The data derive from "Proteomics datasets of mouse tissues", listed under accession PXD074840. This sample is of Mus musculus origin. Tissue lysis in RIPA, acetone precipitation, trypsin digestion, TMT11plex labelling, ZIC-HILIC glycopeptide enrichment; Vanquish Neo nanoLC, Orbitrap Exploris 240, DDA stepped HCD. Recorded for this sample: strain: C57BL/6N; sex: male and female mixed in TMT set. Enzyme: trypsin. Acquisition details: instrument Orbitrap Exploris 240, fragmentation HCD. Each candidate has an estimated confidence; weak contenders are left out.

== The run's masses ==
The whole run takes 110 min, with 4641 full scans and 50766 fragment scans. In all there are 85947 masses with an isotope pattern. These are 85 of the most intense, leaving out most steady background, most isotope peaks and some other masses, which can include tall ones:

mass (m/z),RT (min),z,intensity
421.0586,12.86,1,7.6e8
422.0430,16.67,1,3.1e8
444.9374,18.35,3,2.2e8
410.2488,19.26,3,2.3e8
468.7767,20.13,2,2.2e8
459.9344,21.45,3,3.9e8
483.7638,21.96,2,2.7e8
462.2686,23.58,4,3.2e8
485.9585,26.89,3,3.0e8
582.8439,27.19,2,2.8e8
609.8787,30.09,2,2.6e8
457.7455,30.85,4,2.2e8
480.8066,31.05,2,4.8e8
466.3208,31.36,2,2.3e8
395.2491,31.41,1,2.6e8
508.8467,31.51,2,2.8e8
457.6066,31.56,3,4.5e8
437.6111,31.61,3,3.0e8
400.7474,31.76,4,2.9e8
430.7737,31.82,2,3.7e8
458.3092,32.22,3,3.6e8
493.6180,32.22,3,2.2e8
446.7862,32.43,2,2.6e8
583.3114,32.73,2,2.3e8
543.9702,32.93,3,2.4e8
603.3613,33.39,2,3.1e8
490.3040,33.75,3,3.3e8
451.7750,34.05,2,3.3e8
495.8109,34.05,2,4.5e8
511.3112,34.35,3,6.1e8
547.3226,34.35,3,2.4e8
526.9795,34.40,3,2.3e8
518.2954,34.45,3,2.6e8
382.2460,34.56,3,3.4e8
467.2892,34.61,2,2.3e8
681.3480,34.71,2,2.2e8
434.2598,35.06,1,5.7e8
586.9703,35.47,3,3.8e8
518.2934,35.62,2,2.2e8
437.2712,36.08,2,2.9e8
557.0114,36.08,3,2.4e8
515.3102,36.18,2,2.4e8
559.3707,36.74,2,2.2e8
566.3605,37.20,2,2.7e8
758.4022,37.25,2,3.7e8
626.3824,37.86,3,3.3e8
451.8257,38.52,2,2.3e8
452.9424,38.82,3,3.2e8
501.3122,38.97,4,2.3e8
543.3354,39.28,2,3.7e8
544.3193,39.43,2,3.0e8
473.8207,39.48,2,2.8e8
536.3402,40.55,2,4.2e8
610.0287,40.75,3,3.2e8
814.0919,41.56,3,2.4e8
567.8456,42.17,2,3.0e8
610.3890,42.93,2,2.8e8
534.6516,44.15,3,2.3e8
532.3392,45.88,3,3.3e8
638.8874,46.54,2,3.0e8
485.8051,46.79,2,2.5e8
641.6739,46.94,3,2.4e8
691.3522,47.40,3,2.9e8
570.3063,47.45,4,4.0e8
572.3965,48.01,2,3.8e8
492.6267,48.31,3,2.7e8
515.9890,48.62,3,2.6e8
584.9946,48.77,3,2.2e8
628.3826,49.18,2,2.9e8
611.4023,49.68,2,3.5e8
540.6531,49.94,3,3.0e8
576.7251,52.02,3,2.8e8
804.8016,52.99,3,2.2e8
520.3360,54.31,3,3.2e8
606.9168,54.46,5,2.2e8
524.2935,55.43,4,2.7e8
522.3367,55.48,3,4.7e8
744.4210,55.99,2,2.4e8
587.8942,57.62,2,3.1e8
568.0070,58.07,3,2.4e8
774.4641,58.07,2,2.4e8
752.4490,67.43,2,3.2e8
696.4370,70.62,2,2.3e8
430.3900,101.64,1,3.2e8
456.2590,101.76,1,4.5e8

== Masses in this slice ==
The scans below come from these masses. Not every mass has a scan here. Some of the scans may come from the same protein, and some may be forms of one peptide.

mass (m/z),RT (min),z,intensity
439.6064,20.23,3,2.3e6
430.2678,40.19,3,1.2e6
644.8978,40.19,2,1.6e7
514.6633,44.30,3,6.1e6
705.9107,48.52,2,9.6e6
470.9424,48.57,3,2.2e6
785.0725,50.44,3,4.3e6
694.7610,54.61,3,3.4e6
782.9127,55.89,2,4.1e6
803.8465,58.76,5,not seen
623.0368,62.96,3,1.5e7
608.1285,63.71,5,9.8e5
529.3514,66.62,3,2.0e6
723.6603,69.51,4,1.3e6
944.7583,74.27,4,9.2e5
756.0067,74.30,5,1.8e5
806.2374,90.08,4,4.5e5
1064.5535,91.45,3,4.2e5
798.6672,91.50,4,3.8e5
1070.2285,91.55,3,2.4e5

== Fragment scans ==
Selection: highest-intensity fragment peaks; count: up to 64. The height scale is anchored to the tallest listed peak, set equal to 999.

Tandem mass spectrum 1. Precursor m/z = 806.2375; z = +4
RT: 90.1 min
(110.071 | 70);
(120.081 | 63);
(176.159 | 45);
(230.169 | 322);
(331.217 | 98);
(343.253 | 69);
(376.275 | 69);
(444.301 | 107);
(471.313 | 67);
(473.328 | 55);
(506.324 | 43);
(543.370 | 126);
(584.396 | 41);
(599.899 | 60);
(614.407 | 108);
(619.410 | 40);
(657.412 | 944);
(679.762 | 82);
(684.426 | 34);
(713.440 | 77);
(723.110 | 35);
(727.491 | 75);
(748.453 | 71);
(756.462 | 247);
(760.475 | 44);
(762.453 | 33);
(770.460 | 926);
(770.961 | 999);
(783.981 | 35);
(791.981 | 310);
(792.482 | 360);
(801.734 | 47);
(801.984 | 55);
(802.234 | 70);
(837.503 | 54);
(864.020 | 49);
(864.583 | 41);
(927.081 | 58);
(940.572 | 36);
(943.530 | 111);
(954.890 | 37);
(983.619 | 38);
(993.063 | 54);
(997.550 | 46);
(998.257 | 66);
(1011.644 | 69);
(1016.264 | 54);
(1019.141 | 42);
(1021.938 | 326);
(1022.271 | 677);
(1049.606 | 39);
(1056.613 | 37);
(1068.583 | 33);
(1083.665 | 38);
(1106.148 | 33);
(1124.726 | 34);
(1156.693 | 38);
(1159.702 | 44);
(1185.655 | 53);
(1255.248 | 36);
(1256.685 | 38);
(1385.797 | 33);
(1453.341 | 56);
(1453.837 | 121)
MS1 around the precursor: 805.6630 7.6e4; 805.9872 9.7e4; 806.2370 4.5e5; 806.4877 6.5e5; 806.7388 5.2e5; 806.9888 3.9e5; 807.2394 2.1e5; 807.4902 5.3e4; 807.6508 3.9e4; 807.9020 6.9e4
Interpreted peaks: 376.275: y1; 1011.644: y4; 506.324: y4²⁺; 1124.726: y5; 619.410: y6²⁺; 748.453: y8²⁺; 927.081: y9²⁺; 983.619: y10²⁺; 1019.141: y11²⁺; 679.762: y11³⁺; 1083.665: y12²⁺; 760.475: y13³⁺; 1255.248: y15²⁺; 343.253: b1; 471.313: b2; 584.396: b3; 713.440: b4; 943.530: b6; 1056.613: b7; 1185.655: b8; 1256.685: b9; 864.020: b11²⁺; 993.063: b13²⁺; 1049.606: b14²⁺; 1106.148: b15²⁺; 801.734: parent-H2O⁴⁺; 801.984: parent-NH3⁴⁺; 120.081: imm(F); 230.169: tag ion; 802.234: parent-NH3⁴⁺+i
Proposed peptide: (tmt)-LQLETEIEALK(tmt)EELLFMK(tmt)K(tmt)
Conf.: near certain
Source protein: Keratin, type I cytoskeletal 18 (Krt18, P05784) (or a close relative)

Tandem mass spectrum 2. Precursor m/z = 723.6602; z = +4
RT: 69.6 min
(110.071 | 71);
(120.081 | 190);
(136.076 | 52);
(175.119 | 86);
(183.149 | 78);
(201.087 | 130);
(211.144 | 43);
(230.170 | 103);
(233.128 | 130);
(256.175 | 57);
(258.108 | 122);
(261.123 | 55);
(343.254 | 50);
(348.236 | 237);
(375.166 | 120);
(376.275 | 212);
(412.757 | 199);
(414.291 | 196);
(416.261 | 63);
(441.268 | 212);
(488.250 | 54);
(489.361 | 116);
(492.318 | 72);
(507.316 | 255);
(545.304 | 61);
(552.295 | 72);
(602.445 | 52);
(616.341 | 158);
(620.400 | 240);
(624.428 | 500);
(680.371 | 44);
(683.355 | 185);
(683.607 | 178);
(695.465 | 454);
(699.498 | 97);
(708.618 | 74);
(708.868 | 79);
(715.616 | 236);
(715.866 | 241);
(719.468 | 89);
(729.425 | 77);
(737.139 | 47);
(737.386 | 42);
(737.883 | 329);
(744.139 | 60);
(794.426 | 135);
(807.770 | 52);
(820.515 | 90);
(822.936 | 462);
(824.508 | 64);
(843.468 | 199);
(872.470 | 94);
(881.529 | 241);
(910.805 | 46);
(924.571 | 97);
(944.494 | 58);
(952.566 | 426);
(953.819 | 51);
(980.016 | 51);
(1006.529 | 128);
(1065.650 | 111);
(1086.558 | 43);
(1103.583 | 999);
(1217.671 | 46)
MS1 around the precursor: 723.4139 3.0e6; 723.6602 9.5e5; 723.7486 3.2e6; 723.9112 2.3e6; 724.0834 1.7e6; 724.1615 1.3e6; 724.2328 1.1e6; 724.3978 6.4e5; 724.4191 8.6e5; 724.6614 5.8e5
Interpreted peaks: 376.275: y1; 507.316: y2; 620.400: y3; 719.468: y4; 820.515: y5; 492.318: b5²⁺; 680.371: b8²⁺; 737.883: b9²⁺; 794.426: b10²⁺; 822.936: b11²⁺; 872.470: b12²⁺; 944.494: b14²⁺; 980.016: b15²⁺; 230.170: tag ion
Proposed peptide: (tmt)-K(tmt)GEPISC(cam)EDLGVSGALTVLMK(tmt)
Conf.: near certain
Source protein: C-1-tetrahydrofolate synthase, cytoplasmic (Mthfd1, Q922D8)
Likely interfering peptide: (tmt)-IAPLAEGALPYNLAELQR [z=3] - 175.119: y1; 414.291: b2; 416.261: y3; 545.304: y4; 616.341: y5; 624.428: b4; 695.465: b5; 729.425: y6; 824.508: b6; 843.468: y7; 881.529: b7; 952.566: b8; 1006.529: y8; 1065.650: b9; 1103.583: y9

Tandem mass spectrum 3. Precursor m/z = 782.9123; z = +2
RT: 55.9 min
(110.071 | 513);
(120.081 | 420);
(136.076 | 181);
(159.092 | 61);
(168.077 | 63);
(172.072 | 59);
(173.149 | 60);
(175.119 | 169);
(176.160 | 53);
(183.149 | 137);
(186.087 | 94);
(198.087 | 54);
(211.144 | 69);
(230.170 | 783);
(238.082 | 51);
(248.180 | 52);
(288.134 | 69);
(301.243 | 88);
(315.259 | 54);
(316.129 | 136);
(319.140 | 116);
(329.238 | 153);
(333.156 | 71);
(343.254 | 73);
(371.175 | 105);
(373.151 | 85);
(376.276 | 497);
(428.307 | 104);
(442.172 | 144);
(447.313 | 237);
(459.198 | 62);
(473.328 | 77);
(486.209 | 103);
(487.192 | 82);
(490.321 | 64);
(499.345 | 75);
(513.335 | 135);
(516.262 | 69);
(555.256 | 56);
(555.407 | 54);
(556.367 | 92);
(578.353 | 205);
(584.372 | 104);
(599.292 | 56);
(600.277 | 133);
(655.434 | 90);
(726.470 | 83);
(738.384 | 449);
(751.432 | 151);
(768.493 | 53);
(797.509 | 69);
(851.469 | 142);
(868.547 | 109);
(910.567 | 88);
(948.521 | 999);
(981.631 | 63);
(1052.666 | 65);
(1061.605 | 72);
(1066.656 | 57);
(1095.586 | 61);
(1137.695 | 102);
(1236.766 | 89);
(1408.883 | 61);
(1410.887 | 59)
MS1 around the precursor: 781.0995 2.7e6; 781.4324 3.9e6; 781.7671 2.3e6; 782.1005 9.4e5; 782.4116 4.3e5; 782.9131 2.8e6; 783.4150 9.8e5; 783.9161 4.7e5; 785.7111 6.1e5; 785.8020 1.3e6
Interpreted peaks: 376.276: y1; 447.313: y2; 578.353: y3; 738.384: y4; 851.469: y5; 948.521: y6; 1061.605: y7; 186.087: b2; 333.156: b3; 168.077: b2-H2O; 316.129: b3-NH3; 373.151: b4-NH3; 486.209: b5-H2O; 487.192: b5-NH3; 599.292: b6-H2O; 600.277: b6-NH3; 172.072: internal GN; 183.149: internal LP-CO; 211.144: internal LP; 319.140: internal FGN; 371.175: internal PIC(cam); 120.081: imm(F); 230.170: tag ion
Proposed peptide: QGFGNLPIC(cam)MAK(tmt)
Conf.: near certain
Source protein: C-1-tetrahydrofolate synthase, cytoplasmic (Mthfd1, Q922D8) (or a close relative)

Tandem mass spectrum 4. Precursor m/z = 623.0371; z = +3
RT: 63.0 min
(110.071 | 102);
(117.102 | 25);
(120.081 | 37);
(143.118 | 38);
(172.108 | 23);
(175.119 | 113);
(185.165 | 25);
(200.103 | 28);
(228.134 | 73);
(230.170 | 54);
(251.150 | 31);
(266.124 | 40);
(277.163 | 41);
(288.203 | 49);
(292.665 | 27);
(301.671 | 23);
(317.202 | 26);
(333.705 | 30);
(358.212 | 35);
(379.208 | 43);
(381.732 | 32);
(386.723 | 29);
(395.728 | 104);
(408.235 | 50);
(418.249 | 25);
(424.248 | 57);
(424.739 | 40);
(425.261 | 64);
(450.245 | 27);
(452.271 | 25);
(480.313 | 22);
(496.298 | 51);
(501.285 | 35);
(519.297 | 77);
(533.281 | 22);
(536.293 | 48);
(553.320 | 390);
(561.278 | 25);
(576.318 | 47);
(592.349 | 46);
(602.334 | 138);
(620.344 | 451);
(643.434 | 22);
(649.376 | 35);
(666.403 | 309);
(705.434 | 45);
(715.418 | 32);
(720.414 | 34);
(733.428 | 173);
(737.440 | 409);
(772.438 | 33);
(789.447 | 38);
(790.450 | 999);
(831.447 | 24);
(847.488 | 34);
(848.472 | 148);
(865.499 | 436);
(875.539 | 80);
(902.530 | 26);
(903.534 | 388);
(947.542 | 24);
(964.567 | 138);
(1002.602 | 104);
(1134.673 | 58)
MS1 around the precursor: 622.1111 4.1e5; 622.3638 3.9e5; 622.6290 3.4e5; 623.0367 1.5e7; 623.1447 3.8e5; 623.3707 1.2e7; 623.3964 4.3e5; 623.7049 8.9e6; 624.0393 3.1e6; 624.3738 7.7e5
Interpreted peaks: 175.119: y1; 288.203: y2; 425.261: y3; 496.298: y4; 553.320: y5; 277.163: y5²⁺; 666.403: y6; 333.705: y6²⁺; 737.440: y7; 865.499: y8; 964.567: y9; 1134.673: y11; 317.202: b1; 418.249: b2; 519.297: b3; 620.344: b4; 733.428: b5; 790.450: b6; 903.534: b7; 1002.602: b8; 408.235: y3-NH3; 536.293: y5-NH3; 649.376: y6-NH3; 720.414: y7-NH3; 848.472: y8-NH3; 424.739: y8-NH3²⁺; 947.542: y9-NH3; 501.285: b3-H2O; 602.334: b4-H2O; 715.418: b5-H2O; 772.438: b6-H2O; 592.349: a4; 705.434: a5; 875.539: a7; 172.108: internal QA-CO; 200.103: internal QA; 228.134: internal VQ; 251.150: internal HL; 266.124: internal GAH; 379.208: internal LGAH; 110.071: imm(H); 230.170: tag ion
Proposed peptide: (tmt)-STTTIGLVQALGAHLR
Conf.: near certain
Source protein: C-1-tetrahydrofolate synthase, cytoplasmic (Mthfd1, Q922D8)

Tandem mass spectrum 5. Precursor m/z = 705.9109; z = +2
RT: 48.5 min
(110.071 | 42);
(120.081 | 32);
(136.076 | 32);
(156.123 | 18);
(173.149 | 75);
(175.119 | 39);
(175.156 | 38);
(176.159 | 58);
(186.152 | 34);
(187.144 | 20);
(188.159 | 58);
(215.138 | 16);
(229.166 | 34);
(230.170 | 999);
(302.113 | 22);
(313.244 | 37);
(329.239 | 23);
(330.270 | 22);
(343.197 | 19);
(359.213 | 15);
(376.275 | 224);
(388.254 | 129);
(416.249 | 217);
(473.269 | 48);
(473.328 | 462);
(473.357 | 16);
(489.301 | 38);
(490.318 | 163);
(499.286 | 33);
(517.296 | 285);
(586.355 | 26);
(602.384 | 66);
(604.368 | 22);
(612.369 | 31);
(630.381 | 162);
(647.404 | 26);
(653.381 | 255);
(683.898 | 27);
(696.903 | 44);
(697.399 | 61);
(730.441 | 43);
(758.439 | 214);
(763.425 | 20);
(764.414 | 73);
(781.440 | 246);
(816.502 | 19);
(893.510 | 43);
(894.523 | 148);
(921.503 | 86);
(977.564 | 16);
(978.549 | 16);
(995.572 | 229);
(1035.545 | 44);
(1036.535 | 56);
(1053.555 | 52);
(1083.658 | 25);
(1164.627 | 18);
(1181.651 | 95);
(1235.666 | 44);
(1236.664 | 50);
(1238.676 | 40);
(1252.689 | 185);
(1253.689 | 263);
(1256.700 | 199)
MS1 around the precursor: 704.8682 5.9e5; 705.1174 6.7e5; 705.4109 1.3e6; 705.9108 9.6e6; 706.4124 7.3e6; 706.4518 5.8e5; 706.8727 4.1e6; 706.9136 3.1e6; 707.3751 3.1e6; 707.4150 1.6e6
Interpreted peaks: 376.275: y1; 490.318: y2; 653.381: y3; 781.440: y4; 894.523: y5; 995.572: y6; 416.249: b1; 517.296: b2; 630.381: b3; 758.439: b4; 921.503: b5; 1035.545: b6; 763.425: y4-H2O; 764.414: y4-NH3; 977.564: y6-H2O; 978.549: y6-NH3; 499.286: b2-H2O; 612.369: b3-H2O; 388.254: a1; 489.301: a2; 602.384: a3; 730.441: a4; 893.510: a5; 696.903: parent-H2O²⁺; 697.399: parent-NH3²⁺; 187.144: internal TI-CO; 215.138: internal TI; 343.197: internal TIQ; 136.076: imm(Y); 230.170: tag ion
Proposed peptide: (tmt)-WTIQYNK(tmt)
Conf.: near certain
Source protein: C-1-tetrahydrofolate synthase, cytoplasmic (Mthfd1, Q922D8)

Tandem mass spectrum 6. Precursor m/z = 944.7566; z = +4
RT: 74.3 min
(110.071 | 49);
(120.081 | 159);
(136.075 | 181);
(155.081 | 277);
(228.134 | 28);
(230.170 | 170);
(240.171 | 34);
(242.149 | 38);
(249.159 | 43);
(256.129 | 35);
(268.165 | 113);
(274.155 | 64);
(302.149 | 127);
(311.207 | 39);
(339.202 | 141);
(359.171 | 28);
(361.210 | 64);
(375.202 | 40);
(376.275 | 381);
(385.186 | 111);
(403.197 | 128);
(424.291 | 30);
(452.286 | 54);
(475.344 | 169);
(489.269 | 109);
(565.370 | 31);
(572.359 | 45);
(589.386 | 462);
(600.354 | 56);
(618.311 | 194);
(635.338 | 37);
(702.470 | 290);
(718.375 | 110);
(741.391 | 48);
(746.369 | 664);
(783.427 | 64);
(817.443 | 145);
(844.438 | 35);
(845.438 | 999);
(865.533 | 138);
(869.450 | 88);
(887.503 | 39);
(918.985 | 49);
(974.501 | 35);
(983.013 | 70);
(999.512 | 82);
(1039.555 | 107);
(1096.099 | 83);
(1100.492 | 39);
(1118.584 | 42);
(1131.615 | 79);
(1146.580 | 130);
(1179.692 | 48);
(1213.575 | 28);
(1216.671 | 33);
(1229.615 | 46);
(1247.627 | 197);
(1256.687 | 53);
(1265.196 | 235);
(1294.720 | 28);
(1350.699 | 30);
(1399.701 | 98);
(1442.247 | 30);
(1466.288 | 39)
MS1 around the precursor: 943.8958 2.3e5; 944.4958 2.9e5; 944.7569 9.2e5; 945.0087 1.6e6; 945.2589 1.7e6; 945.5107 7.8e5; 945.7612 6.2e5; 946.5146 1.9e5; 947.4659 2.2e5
Interpreted peaks: 376.275: y1; 475.344: y2; 589.386: y3; 702.470: y4; 865.533: y5; 1179.692: y8; 1294.720: y9; 783.427: y11²⁺; 869.450: y13²⁺; 918.985: y14²⁺; 983.013: y15²⁺; 1039.555: y16²⁺; 1096.099: y17²⁺; 1131.615: y18²⁺; 1216.671: y20²⁺; 1265.196: y21²⁺; 1466.288: y25²⁺; 361.210: b1; 489.269: b2; 618.311: b3; 746.369: b4; 845.438: b5; 999.512: b7; 1146.580: b8; 1247.627: b9; 1399.701: b24²⁺; 572.359: y3-NH3; 974.501: y15-NH3²⁺; 1256.687: y21-NH3²⁺; 1229.615: b9-H2O; 718.375: a4; 817.443: a5; 1118.584: a8; 155.081: internal PG; 228.134: internal QV; 242.149: internal LQ; 256.129: internal TPG; 268.165: internal PGL; 302.149: internal PGF; 339.202: internal PGLA; 403.197: internal PGFT; 452.286: internal PGLAI; 565.370: internal PGLAIL; 120.081: imm(F); 136.075: imm(Y); 230.170: tag ion
Proposed peptide: (tmt)-MQEQVPGFTPGLAILQVGDRDDSNLYINVK(tmt)
Conf.: near certain
Source protein: C-1-tetrahydrofolate synthase, cytoplasmic (Mthfd1, Q922D8)

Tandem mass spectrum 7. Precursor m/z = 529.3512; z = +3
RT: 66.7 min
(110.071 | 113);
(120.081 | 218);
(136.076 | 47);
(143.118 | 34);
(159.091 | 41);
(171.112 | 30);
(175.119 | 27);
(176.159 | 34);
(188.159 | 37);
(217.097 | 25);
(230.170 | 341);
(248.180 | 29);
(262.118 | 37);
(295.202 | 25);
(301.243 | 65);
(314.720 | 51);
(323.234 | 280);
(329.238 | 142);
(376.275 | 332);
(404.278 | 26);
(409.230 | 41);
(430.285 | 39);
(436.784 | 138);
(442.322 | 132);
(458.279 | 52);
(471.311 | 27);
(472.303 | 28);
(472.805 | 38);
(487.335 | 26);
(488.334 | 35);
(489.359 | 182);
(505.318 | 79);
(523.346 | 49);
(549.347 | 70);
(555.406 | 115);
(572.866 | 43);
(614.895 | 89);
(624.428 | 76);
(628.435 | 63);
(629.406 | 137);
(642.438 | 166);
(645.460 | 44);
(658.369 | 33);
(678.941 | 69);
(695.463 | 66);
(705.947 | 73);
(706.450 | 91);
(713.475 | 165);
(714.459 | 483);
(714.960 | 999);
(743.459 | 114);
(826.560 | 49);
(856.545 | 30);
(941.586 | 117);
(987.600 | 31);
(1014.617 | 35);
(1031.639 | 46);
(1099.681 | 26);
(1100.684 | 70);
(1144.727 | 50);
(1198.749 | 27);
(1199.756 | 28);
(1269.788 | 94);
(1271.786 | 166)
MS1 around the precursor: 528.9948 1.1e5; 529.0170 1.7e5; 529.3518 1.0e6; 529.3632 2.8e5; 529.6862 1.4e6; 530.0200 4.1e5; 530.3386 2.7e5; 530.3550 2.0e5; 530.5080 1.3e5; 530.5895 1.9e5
Interpreted peaks: 376.275: y1; 489.359: y2; 645.460: y3; 323.234: y3²⁺; 472.805: y6²⁺; 1031.639: y7; 1144.727: y8; 572.866: y8²⁺; 629.406: y9²⁺; 329.238: b1; 442.322: b2; 555.406: b3; 642.438: b4; 713.475: b5; 826.560: b6; 941.586: b7; 549.347: b8²⁺; 628.435: y3-NH3; 314.720: y3-NH3²⁺; 743.459: y4-NH3; 856.545: y5-NH3; 1014.617: y7-NH3; 624.428: b4-H2O; 695.463: b5-H2O; 301.243: a1; 523.346: parent-H2O³⁺; 230.170: tag ion
Proposed peptide: (tmt)-VLLSALDRLK(tmt)
Conf.: near certain
Source protein: C-1-tetrahydrofolate synthase, cytoplasmic (Mthfd1, Q922D8)

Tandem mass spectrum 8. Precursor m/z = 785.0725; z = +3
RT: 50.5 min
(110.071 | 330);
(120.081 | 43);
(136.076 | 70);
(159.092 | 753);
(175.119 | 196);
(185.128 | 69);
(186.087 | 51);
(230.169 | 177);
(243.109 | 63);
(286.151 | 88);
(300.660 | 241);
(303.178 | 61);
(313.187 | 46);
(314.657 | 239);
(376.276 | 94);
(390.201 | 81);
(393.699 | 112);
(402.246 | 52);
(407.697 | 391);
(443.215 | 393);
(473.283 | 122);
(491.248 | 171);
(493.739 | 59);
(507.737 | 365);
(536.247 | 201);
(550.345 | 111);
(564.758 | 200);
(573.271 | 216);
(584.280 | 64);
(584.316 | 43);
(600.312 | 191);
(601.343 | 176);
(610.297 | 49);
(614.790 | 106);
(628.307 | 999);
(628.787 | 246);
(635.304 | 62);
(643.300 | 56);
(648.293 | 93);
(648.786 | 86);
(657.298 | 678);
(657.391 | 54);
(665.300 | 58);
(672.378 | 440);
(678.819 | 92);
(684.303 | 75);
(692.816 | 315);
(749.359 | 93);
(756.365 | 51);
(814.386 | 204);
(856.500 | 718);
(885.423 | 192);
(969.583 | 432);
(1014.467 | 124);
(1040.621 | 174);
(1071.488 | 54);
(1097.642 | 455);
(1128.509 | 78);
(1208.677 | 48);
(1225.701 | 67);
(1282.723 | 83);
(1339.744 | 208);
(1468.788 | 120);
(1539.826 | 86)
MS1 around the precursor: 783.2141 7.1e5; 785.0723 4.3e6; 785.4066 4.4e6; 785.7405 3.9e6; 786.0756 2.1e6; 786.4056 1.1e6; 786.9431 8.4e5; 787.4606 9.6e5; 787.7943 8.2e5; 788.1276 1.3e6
Interpreted peaks: 175.119: y1; 303.178: y2; 402.246: y3; 473.283: y4; 601.343: y5; 672.378: y6; 856.500: y8; 969.583: y9; 1040.621: y10; 1097.642: y11; 1225.701: y12; 1282.723: y13; 1339.744: y14; 1468.788: y15; 1539.826: y16; 390.201: b1; 491.248: b2; 628.307: b3; 314.657: b3²⁺; 814.386: b4; 407.697: b4²⁺; 885.423: b5; 443.215: b5²⁺; 1014.467: b6; 507.737: b6²⁺; 1071.488: b7; 536.247: b7²⁺; 1128.509: b8; 564.758: b8²⁺; 628.787: b9²⁺; 657.298: b10²⁺; 692.816: b11²⁺; 749.359: b12²⁺; 286.151: y2-NH3; 584.316: y5-NH3; 1208.677: y12-NH3; 610.297: b3-H2O; 648.293: b10-H2O²⁺; 648.786: b10-NH3²⁺; 684.303: b11-NH3²⁺; 600.312: a3; 185.128: internal AL; 186.087: internal GQ; 243.109: internal GGQ; 313.187: internal LAQ; 110.071: imm(H); 159.092: imm(W); 230.169: tag ion
Proposed peptide: (tmt)-C(cam)THWAEGGQGALALAQAVQR
Conf.: near certain
Source protein: C-1-tetrahydrofolate synthase, cytoplasmic (Mthfd1, Q922D8)

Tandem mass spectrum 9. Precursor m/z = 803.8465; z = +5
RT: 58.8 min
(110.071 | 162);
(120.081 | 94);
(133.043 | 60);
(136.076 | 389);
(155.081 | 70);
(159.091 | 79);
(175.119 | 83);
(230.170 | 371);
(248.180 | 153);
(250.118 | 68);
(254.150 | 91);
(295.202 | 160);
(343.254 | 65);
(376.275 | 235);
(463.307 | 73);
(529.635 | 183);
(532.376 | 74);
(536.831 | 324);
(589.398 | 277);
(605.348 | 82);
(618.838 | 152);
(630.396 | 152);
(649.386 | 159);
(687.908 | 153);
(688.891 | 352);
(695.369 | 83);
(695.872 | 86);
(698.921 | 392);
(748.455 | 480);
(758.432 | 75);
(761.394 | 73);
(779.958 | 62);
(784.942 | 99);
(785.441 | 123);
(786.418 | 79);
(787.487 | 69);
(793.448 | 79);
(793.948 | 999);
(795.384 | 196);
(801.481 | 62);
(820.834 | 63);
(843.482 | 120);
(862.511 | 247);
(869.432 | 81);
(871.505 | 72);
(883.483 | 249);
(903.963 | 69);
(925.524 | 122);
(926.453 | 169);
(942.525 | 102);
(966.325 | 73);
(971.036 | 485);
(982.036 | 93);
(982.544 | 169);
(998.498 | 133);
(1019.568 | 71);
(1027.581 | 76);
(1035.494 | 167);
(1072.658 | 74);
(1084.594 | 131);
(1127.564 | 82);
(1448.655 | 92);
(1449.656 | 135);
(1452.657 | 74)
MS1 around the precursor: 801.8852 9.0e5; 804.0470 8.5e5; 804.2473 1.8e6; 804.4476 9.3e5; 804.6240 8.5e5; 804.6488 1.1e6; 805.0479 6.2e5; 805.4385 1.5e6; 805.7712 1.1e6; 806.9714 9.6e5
Interpreted peaks: 376.275: y1; 532.376: y2; 589.398: y3; 295.202: y3²⁺; 793.448: y10²⁺; 1072.658: b5; 536.831: b5²⁺; 649.386: b8²⁺; 698.921: b9²⁺; 748.455: b10²⁺; 862.511: b12²⁺; 942.525: b13²⁺; 971.036: b14²⁺; 1027.581: b15²⁺; 1084.594: b16²⁺; 784.942: y10-NH3²⁺; 786.418: internal PDDTK(tmt); 133.043: imm(C(cam)); 136.076: imm(Y); 159.091: imm(W); 230.170: tag ion; 785.441: y10-NH3²⁺+i
Proposed peptide: (tmt)-GEWIK(tmt)PGAVVIDC(cam)GINYVPDDTK(tmt)PNGRK(tmt)
Conf.: very likely
Source protein: C-1-tetrahydrofolate synthase, cytoplasmic (Mthfd1, Q922D8)

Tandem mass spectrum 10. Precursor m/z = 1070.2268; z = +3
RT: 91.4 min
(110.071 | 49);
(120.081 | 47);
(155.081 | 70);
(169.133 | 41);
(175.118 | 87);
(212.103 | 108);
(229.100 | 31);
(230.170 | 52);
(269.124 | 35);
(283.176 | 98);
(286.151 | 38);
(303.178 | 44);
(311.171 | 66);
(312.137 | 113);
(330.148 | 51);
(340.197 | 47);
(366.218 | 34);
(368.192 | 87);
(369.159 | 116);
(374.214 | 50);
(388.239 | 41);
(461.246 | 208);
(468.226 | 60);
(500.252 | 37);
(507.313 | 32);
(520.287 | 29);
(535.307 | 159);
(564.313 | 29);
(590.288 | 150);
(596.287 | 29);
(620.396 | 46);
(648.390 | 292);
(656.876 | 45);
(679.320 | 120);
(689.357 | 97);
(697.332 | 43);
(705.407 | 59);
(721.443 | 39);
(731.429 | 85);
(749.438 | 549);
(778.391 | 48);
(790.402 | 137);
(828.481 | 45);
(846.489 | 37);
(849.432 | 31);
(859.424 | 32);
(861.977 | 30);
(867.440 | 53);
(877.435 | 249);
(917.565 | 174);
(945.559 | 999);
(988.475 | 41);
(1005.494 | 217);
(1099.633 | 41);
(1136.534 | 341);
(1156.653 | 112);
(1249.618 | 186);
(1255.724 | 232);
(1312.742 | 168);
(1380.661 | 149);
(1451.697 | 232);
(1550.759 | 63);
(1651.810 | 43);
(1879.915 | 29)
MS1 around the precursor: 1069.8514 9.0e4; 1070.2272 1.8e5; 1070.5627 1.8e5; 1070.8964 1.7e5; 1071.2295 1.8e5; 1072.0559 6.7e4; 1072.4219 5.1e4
Interpreted peaks: 175.118: y1; 303.178: y2; 374.214: y3; 461.246: y4; 590.288: y5; 689.357: y6; 790.402: y7; 877.435: y8; 1005.494: y9; 1136.534: y10; 1249.618: y11; 1380.661: y12; 1451.697: y13; 1550.759: y14; 1651.810: y15; 388.239: b2; 535.307: b3; 648.390: b4; 749.438: b5; 846.489: b6; 945.559: b7; 1099.633: b9; 1156.653: b10; 1255.724: b11; 1312.742: b12; 286.151: y2-NH3; 859.424: y8-H2O; 988.475: y9-NH3; 731.429: b5-H2O; 828.481: b6-H2O; 507.313: a3; 620.396: a4; 721.443: a5; 917.565: a7; 155.081: internal PG; 212.103: internal PGG; 311.171: internal VPGG; 368.192: internal PGGVG; 120.081: imm(F); 230.170: tag ion
Proposed peptide: (tmt)-ASFITPVPGGVGPM(ox)TVAMLMQSTVESAQR at M+1
Conf.: very likely
Source protein: C-1-tetrahydrofolate synthase, cytoplasmic (Mthfd1, Q922D8)

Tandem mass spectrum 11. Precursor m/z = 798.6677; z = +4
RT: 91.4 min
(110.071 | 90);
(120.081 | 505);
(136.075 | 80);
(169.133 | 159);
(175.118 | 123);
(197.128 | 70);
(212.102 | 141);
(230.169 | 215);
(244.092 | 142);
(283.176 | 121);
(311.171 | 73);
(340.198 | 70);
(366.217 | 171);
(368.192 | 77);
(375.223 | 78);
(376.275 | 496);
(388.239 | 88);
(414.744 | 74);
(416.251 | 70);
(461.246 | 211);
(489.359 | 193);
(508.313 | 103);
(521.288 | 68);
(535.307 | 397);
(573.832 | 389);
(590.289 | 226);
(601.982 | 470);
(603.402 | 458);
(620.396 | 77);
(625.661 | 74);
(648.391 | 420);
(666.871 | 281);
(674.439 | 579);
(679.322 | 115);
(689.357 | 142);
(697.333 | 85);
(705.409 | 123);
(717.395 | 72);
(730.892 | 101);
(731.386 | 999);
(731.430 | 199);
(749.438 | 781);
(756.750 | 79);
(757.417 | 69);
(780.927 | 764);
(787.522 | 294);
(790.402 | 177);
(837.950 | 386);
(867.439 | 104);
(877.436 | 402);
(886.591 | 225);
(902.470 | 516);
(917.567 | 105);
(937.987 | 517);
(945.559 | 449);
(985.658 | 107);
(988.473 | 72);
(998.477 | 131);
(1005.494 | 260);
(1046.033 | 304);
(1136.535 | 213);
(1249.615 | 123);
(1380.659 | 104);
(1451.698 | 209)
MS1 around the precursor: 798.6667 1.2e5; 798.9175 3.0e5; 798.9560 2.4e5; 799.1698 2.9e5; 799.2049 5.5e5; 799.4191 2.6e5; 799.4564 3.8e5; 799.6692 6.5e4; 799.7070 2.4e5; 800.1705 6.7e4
Interpreted peaks: 175.118: y1; 461.246: y4; 590.289: y5; 689.357: y6; 790.402: y7; 877.436: y8; 1005.494: y9; 1136.535: y10; 1249.615: y11; 1380.659: y12; 1451.698: y13; 388.239: b2; 535.307: b3; 648.391: b4; 749.438: b5; 945.559: b7; 988.473: y9-NH3; 731.430: b5-H2O; 620.396: a4; 917.567: a7; 212.102: internal PGG; 311.171: internal VPGG; 368.192: internal PGGVG; 120.081: imm(F); 230.169: tag ion
Proposed peptide: (tmt)-ASFITPVPGGVGPMTVAMLMQSTVESAQR
Conf.: near certain
Source protein: C-1-tetrahydrofolate synthase, cytoplasmic (Mthfd1, Q922D8)
Likely interfering peptide: (tmt)-K(tmt)EDIAMWEVNEAFSVVVLANIK(tmt) [z=4] - 376.275: y1; 489.359: y2; 603.402: y3; 674.439: y4; 787.522: y5; 886.591: y6; 985.658: y7

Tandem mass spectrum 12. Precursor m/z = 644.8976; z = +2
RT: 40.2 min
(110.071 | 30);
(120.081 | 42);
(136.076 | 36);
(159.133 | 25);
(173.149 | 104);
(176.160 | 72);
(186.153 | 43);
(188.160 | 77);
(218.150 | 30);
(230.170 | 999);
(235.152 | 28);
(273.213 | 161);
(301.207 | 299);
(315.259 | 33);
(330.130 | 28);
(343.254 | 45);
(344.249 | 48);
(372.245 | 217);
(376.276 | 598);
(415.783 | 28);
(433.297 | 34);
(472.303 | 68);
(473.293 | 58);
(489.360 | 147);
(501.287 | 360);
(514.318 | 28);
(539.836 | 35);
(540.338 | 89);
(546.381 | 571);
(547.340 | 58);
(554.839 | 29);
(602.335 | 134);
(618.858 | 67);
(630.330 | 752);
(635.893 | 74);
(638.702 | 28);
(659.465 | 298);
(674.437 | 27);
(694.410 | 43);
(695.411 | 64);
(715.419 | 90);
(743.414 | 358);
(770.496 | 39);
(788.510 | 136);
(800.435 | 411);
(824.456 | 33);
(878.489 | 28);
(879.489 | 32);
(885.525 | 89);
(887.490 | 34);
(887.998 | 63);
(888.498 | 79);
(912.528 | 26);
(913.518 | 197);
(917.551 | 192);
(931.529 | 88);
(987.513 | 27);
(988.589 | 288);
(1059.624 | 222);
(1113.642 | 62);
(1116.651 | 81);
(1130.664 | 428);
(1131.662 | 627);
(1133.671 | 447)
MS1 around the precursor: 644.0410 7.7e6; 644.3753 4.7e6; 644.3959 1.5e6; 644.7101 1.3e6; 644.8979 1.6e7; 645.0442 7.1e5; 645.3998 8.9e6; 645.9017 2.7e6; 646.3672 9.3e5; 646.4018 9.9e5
Interpreted peaks: 376.276: y1; 489.360: y2; 546.381: y3; 659.465: y4; 788.510: y5; 917.551: y6; 988.589: y7; 301.207: b1; 372.245: b2; 501.287: b3; 630.330: b4; 743.414: b5; 800.435: b6; 913.518: b7; 770.496: y5-H2O; 273.213: a1; 344.249: a2; 473.293: a3; 602.335: a4; 715.419: a5; 885.525: a7; 635.893: parent-H2O²⁺; 330.130: internal AEE; 230.170: tag ion
Proposed peptide: (tmt)-AAEEIGIK(tmt)
Conf.: near certain
Source protein: C-1-tetrahydrofolate synthase, cytoplasmic (Mthfd1, Q922D8)

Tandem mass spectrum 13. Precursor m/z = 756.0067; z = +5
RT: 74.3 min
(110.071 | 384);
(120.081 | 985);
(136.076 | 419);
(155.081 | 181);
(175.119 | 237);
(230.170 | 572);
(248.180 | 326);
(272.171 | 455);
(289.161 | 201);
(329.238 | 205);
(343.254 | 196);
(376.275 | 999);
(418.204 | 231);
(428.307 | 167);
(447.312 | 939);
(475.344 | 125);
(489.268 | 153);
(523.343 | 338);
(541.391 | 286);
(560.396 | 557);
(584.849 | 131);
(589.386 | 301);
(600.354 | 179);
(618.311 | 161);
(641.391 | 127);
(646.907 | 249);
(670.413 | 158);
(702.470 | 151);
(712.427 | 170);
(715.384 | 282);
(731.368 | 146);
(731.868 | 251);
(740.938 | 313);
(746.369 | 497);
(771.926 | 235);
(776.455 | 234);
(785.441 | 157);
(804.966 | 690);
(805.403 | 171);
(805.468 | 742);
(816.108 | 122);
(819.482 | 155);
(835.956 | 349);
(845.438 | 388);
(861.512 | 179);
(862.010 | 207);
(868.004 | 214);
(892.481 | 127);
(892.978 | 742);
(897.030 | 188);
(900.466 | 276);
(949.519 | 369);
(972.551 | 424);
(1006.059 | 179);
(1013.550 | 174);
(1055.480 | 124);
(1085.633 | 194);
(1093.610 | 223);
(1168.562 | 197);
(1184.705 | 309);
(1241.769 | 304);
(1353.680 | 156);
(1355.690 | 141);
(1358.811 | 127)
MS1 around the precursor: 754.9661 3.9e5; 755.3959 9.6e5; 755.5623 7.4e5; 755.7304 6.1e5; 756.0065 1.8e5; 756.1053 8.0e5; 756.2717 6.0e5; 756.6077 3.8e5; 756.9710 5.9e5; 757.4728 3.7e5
The same neutral mass as scan 6, at another charge and at about the same time. The peaks in common include that scan's b2, b3, b4, b5, y1, y2, y3 and y4.
Interpreted peaks: 376.275: y1; 475.344: y2; 589.386: y3; 702.470: y4; 489.268: b2; 618.311: b3; 746.369: b4; 845.438: b5; 120.081: imm(F); 136.076: imm(Y); 230.170: tag ion
Proposed peptide: (tmt)-MQEQVPGFTPGLAILQVGDRDDSNLYINVK(tmt)
Conf.: very likely
Source protein: C-1-tetrahydrofolate synthase, cytoplasmic (Mthfd1, Q922D8)
Likely interfering peptide: (tmt)-VVLPTFILEPR [z=2] - 175.119: y1; 272.171: y2; 428.307: b2; 541.391: b3; 972.551: y8; 1085.633: y9; 1184.705: y10; 1241.769: b9

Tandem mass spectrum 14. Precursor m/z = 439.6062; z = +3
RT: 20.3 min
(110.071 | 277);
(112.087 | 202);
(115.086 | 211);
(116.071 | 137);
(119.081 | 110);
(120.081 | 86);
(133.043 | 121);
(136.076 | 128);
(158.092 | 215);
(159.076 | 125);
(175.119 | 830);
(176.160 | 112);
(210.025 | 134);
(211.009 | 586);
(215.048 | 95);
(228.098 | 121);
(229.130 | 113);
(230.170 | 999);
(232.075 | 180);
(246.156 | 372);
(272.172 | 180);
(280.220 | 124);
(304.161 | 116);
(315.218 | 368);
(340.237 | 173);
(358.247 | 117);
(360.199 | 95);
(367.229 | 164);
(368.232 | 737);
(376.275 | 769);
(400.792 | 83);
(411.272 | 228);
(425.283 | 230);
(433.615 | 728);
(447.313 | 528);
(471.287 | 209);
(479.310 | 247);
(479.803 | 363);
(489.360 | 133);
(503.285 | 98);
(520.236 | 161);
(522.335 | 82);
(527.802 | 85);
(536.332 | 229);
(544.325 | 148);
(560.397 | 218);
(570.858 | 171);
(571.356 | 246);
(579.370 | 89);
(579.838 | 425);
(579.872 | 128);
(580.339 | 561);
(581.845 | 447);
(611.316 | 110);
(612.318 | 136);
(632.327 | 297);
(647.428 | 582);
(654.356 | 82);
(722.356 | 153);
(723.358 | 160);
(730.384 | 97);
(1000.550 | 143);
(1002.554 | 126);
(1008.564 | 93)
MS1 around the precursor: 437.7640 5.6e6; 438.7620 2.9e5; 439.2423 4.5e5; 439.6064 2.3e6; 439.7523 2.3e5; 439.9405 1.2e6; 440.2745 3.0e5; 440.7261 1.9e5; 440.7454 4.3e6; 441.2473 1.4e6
Interpreted peaks: 175.119: y1; 246.156: y2; 360.199: y3; 730.384: y6; 358.247: b2²⁺; 479.310: b4²⁺; 536.332: b5²⁺; 158.092: y1-NH3; 229.130: y2-NH3; 112.087: imm(R-NH3); 230.170: tag ion
Proposed peptide: (tmt)-K(tmt)QIENAR
Conf.: very likely
Source protein: C-1-tetrahydrofolate synthase, cytoplasmic (Mthfd1, Q922D8)

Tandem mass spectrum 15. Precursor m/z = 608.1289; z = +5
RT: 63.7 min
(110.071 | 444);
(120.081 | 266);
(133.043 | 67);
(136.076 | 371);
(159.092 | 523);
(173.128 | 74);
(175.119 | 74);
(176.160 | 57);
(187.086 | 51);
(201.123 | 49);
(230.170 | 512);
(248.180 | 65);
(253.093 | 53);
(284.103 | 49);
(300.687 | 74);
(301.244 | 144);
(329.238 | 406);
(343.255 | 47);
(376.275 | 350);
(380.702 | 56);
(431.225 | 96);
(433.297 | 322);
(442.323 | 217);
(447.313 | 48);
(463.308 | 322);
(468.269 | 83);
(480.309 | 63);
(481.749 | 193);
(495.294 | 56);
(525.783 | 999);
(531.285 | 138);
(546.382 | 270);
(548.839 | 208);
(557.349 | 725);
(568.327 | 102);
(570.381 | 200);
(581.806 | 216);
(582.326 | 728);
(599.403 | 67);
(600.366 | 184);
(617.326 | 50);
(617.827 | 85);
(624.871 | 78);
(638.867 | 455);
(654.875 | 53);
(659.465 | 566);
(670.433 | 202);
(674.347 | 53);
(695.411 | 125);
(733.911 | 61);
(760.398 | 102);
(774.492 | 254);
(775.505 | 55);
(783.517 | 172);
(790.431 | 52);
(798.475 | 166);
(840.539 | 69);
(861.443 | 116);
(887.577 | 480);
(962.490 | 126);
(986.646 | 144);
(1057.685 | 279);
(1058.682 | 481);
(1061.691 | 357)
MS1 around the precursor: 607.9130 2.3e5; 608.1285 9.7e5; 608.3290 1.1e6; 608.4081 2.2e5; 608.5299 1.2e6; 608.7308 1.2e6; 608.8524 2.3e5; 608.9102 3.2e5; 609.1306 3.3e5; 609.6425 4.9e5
Interpreted peaks: 376.275: y1; 463.308: y2; 600.366: y3; 300.687: y3²⁺; 760.398: y4; 380.702: y4²⁺; 861.443: y5; 431.225: y5²⁺; 962.490: y6; 481.749: y6²⁺; 531.285: y7²⁺; 581.806: y8²⁺; 617.326: y9²⁺; 674.347: y10²⁺; 343.255: b1; 442.323: b2; 570.381: b4; 798.475: b6; 468.269: b7²⁺; 525.783: b8²⁺; 582.326: b9²⁺; 638.867: b10²⁺; 695.411: b11²⁺; 173.128: internal TV-CO; 201.123: internal TV; 253.093: internal HD; 110.071: imm(H); 133.043: imm(C(cam)); 159.092: imm(W); 230.170: tag ion
Proposed peptide: (tmt)-IVGAPMHDLLLWNNATVTTC(cam)HSK(tmt)
Conf.: near certain
Source protein: C-1-tetrahydrofolate synthase, cytoplasmic (Mthfd1, Q922D8)
Likely interfering peptide: (tmt)-VLDILGK(tmt) [z=2] - 433.297: y2; 546.382: y3; 557.349: b3; 659.465: y4; 670.433: b4; 774.492: y5; 783.517: b5; 840.539: b6; 887.577: y6

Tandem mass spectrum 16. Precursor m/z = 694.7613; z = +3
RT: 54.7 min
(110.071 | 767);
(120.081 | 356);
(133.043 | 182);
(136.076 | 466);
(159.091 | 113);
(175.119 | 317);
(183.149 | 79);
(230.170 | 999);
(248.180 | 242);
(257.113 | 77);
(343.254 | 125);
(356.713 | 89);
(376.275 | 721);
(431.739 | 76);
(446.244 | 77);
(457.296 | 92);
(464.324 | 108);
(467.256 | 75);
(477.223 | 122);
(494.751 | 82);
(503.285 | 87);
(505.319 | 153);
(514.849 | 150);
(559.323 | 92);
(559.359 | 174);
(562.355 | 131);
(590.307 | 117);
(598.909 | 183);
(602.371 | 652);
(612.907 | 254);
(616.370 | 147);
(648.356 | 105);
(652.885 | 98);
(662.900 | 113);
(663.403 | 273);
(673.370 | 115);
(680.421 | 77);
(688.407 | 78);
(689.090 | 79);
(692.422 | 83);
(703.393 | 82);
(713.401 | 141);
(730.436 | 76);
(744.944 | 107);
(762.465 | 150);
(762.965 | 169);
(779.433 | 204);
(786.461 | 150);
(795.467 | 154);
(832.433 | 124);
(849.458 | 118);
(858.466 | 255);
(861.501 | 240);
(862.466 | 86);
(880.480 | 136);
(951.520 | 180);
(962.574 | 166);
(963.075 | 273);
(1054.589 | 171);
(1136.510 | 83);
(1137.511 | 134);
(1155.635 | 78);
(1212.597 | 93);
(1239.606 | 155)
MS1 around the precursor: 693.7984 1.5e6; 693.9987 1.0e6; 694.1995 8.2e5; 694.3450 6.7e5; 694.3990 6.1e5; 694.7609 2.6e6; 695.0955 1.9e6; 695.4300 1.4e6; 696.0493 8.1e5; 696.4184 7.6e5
Interpreted peaks: 175.119: y1; 559.359: y5; 858.466: y8; 1054.589: y10; 1155.635: y11; 343.254: b1; 457.296: b2; 464.324: b4²⁺; 514.849: b5²⁺; 612.907: b7²⁺; 762.465: b10²⁺; 861.501: y14-H2O²⁺; 689.090: parent-NH3³⁺; 230.170: tag ion; 762.965: b10²⁺+i
Proposed peptide: (tmt)-LNLK(tmt)TPVPSDIAISR
Conf.: near certain
Source protein: C-1-tetrahydrofolate synthase, cytoplasmic (Mthfd1, Q922D8)

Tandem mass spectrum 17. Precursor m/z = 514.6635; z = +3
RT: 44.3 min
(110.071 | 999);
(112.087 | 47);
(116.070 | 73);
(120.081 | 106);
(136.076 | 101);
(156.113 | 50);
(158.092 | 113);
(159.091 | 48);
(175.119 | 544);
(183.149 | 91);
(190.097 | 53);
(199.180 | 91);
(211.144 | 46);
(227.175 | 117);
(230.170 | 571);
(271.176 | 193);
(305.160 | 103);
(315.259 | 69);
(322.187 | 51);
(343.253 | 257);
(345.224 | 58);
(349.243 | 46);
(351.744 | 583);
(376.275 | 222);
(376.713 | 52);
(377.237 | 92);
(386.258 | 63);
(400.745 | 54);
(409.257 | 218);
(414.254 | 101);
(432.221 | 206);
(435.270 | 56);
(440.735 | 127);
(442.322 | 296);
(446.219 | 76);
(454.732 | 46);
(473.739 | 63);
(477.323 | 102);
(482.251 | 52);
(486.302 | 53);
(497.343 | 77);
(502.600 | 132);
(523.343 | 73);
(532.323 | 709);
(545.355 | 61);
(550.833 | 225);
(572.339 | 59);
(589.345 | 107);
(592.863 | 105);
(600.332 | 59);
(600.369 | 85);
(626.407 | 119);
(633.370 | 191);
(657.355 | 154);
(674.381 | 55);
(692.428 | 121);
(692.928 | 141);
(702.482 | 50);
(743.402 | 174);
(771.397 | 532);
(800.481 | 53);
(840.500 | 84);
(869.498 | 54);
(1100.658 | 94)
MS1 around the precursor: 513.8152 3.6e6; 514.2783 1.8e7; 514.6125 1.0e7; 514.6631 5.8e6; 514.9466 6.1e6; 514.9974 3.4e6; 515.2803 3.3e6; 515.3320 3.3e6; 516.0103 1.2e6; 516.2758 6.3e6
Interpreted peaks: 376.275: y1; 702.482: y4; 351.744: y4²⁺; 409.257: y5²⁺; 1100.658: y8; 550.833: y8²⁺; 600.369: y9²⁺; 343.253: b1; 442.322: b2; 626.407: b4; 840.500: b6; 800.481: y5-NH3; 400.745: y5-NH3²⁺; 315.259: a1; 112.087: imm(R-NH3); 230.170: tag ion
Proposed peptide: (tmt)-LVPSVN(deam)GIRK(tmt)
Conf.: near certain
Source protein: C-1-tetrahydrofolate synthase, cytoplasmic (Mthfd1, Q922D8)

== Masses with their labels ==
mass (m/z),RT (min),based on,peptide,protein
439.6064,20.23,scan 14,(tmt)-K(tmt)QIENAR,Mthfd1
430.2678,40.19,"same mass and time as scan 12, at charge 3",(tmt)-AAEEIGIK(tmt),Mthfd1
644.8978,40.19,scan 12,(tmt)-AAEEIGIK(tmt),Mthfd1
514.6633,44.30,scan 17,(tmt)-LVPSVN(deam)GIRK(tmt),Mthfd1
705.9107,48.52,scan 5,(tmt)-WTIQYNK(tmt),Mthfd1
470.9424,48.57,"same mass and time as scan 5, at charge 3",(tmt)-WTIQYNK(tmt),Mthfd1
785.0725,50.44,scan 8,(tmt)-C(cam)THWAEGGQGALALAQAVQR,Mthfd1
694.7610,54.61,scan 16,(tmt)-LNLK(tmt)TPVPSDIAISR,Mthfd1
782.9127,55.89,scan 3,QGFGNLPIC(cam)MAK(tmt),Mthfd1 (or a close relative)
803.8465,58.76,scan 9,(tmt)-GEWIK(tmt)PGAVVIDC(cam)GINYVPDDTK(tmt)PNGRK(tmt),Mthfd1
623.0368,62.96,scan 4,(tmt)-STTTIGLVQALGAHLR,Mthfd1
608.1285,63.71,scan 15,(tmt)-IVGAPMHDLLLWNNATVTTC(cam)HSK(tmt),Mthfd1
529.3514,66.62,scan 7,(tmt)-VLLSALDRLK(tmt),Mthfd1
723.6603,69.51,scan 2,(tmt)-K(tmt)GEPISC(cam)EDLGVSGALTVLMK(tmt),Mthfd1
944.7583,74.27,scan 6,(tmt)-MQEQVPGFTPGLAILQVGDRDDSNLYINVK(tmt),Mthfd1
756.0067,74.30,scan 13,(tmt)-MQEQVPGFTPGLAILQVGDRDDSNLYINVK(tmt),Mthfd1
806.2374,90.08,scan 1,(tmt)-LQLETEIEALK(tmt)EELLFMK(tmt)K(tmt),Krt18 (or a close relative)
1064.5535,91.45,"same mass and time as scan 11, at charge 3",(tmt)-ASFITPVPGGVGPMTVAMLMQSTVESAQR,Mthfd1
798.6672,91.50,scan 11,(tmt)-ASFITPVPGGVGPMTVAMLMQSTVESAQR,Mthfd1
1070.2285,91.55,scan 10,(tmt)-ASFITPVPGGVGPM(ox)TVAMLMQSTVESAQR at M+1,Mthfd1

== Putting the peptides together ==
- Scans 2, 3, 4, 5, 6, 7, 8, 9, 10, 11, 12, 13, 14, 15, 16 and 17: 14 peptides of C-1-tetrahydrofolate synthase, cytoplasmic (Mthfd1, Q922D8). These scans cover residues 27-56, 59-66, 176-198, 224-251, 265-293, 303-324, 355-364, 387-402, 479-488, 596-616, 740-746, 785-804 and 855-866 of its 935 residues. 1 of the peptides could also come from a close relative.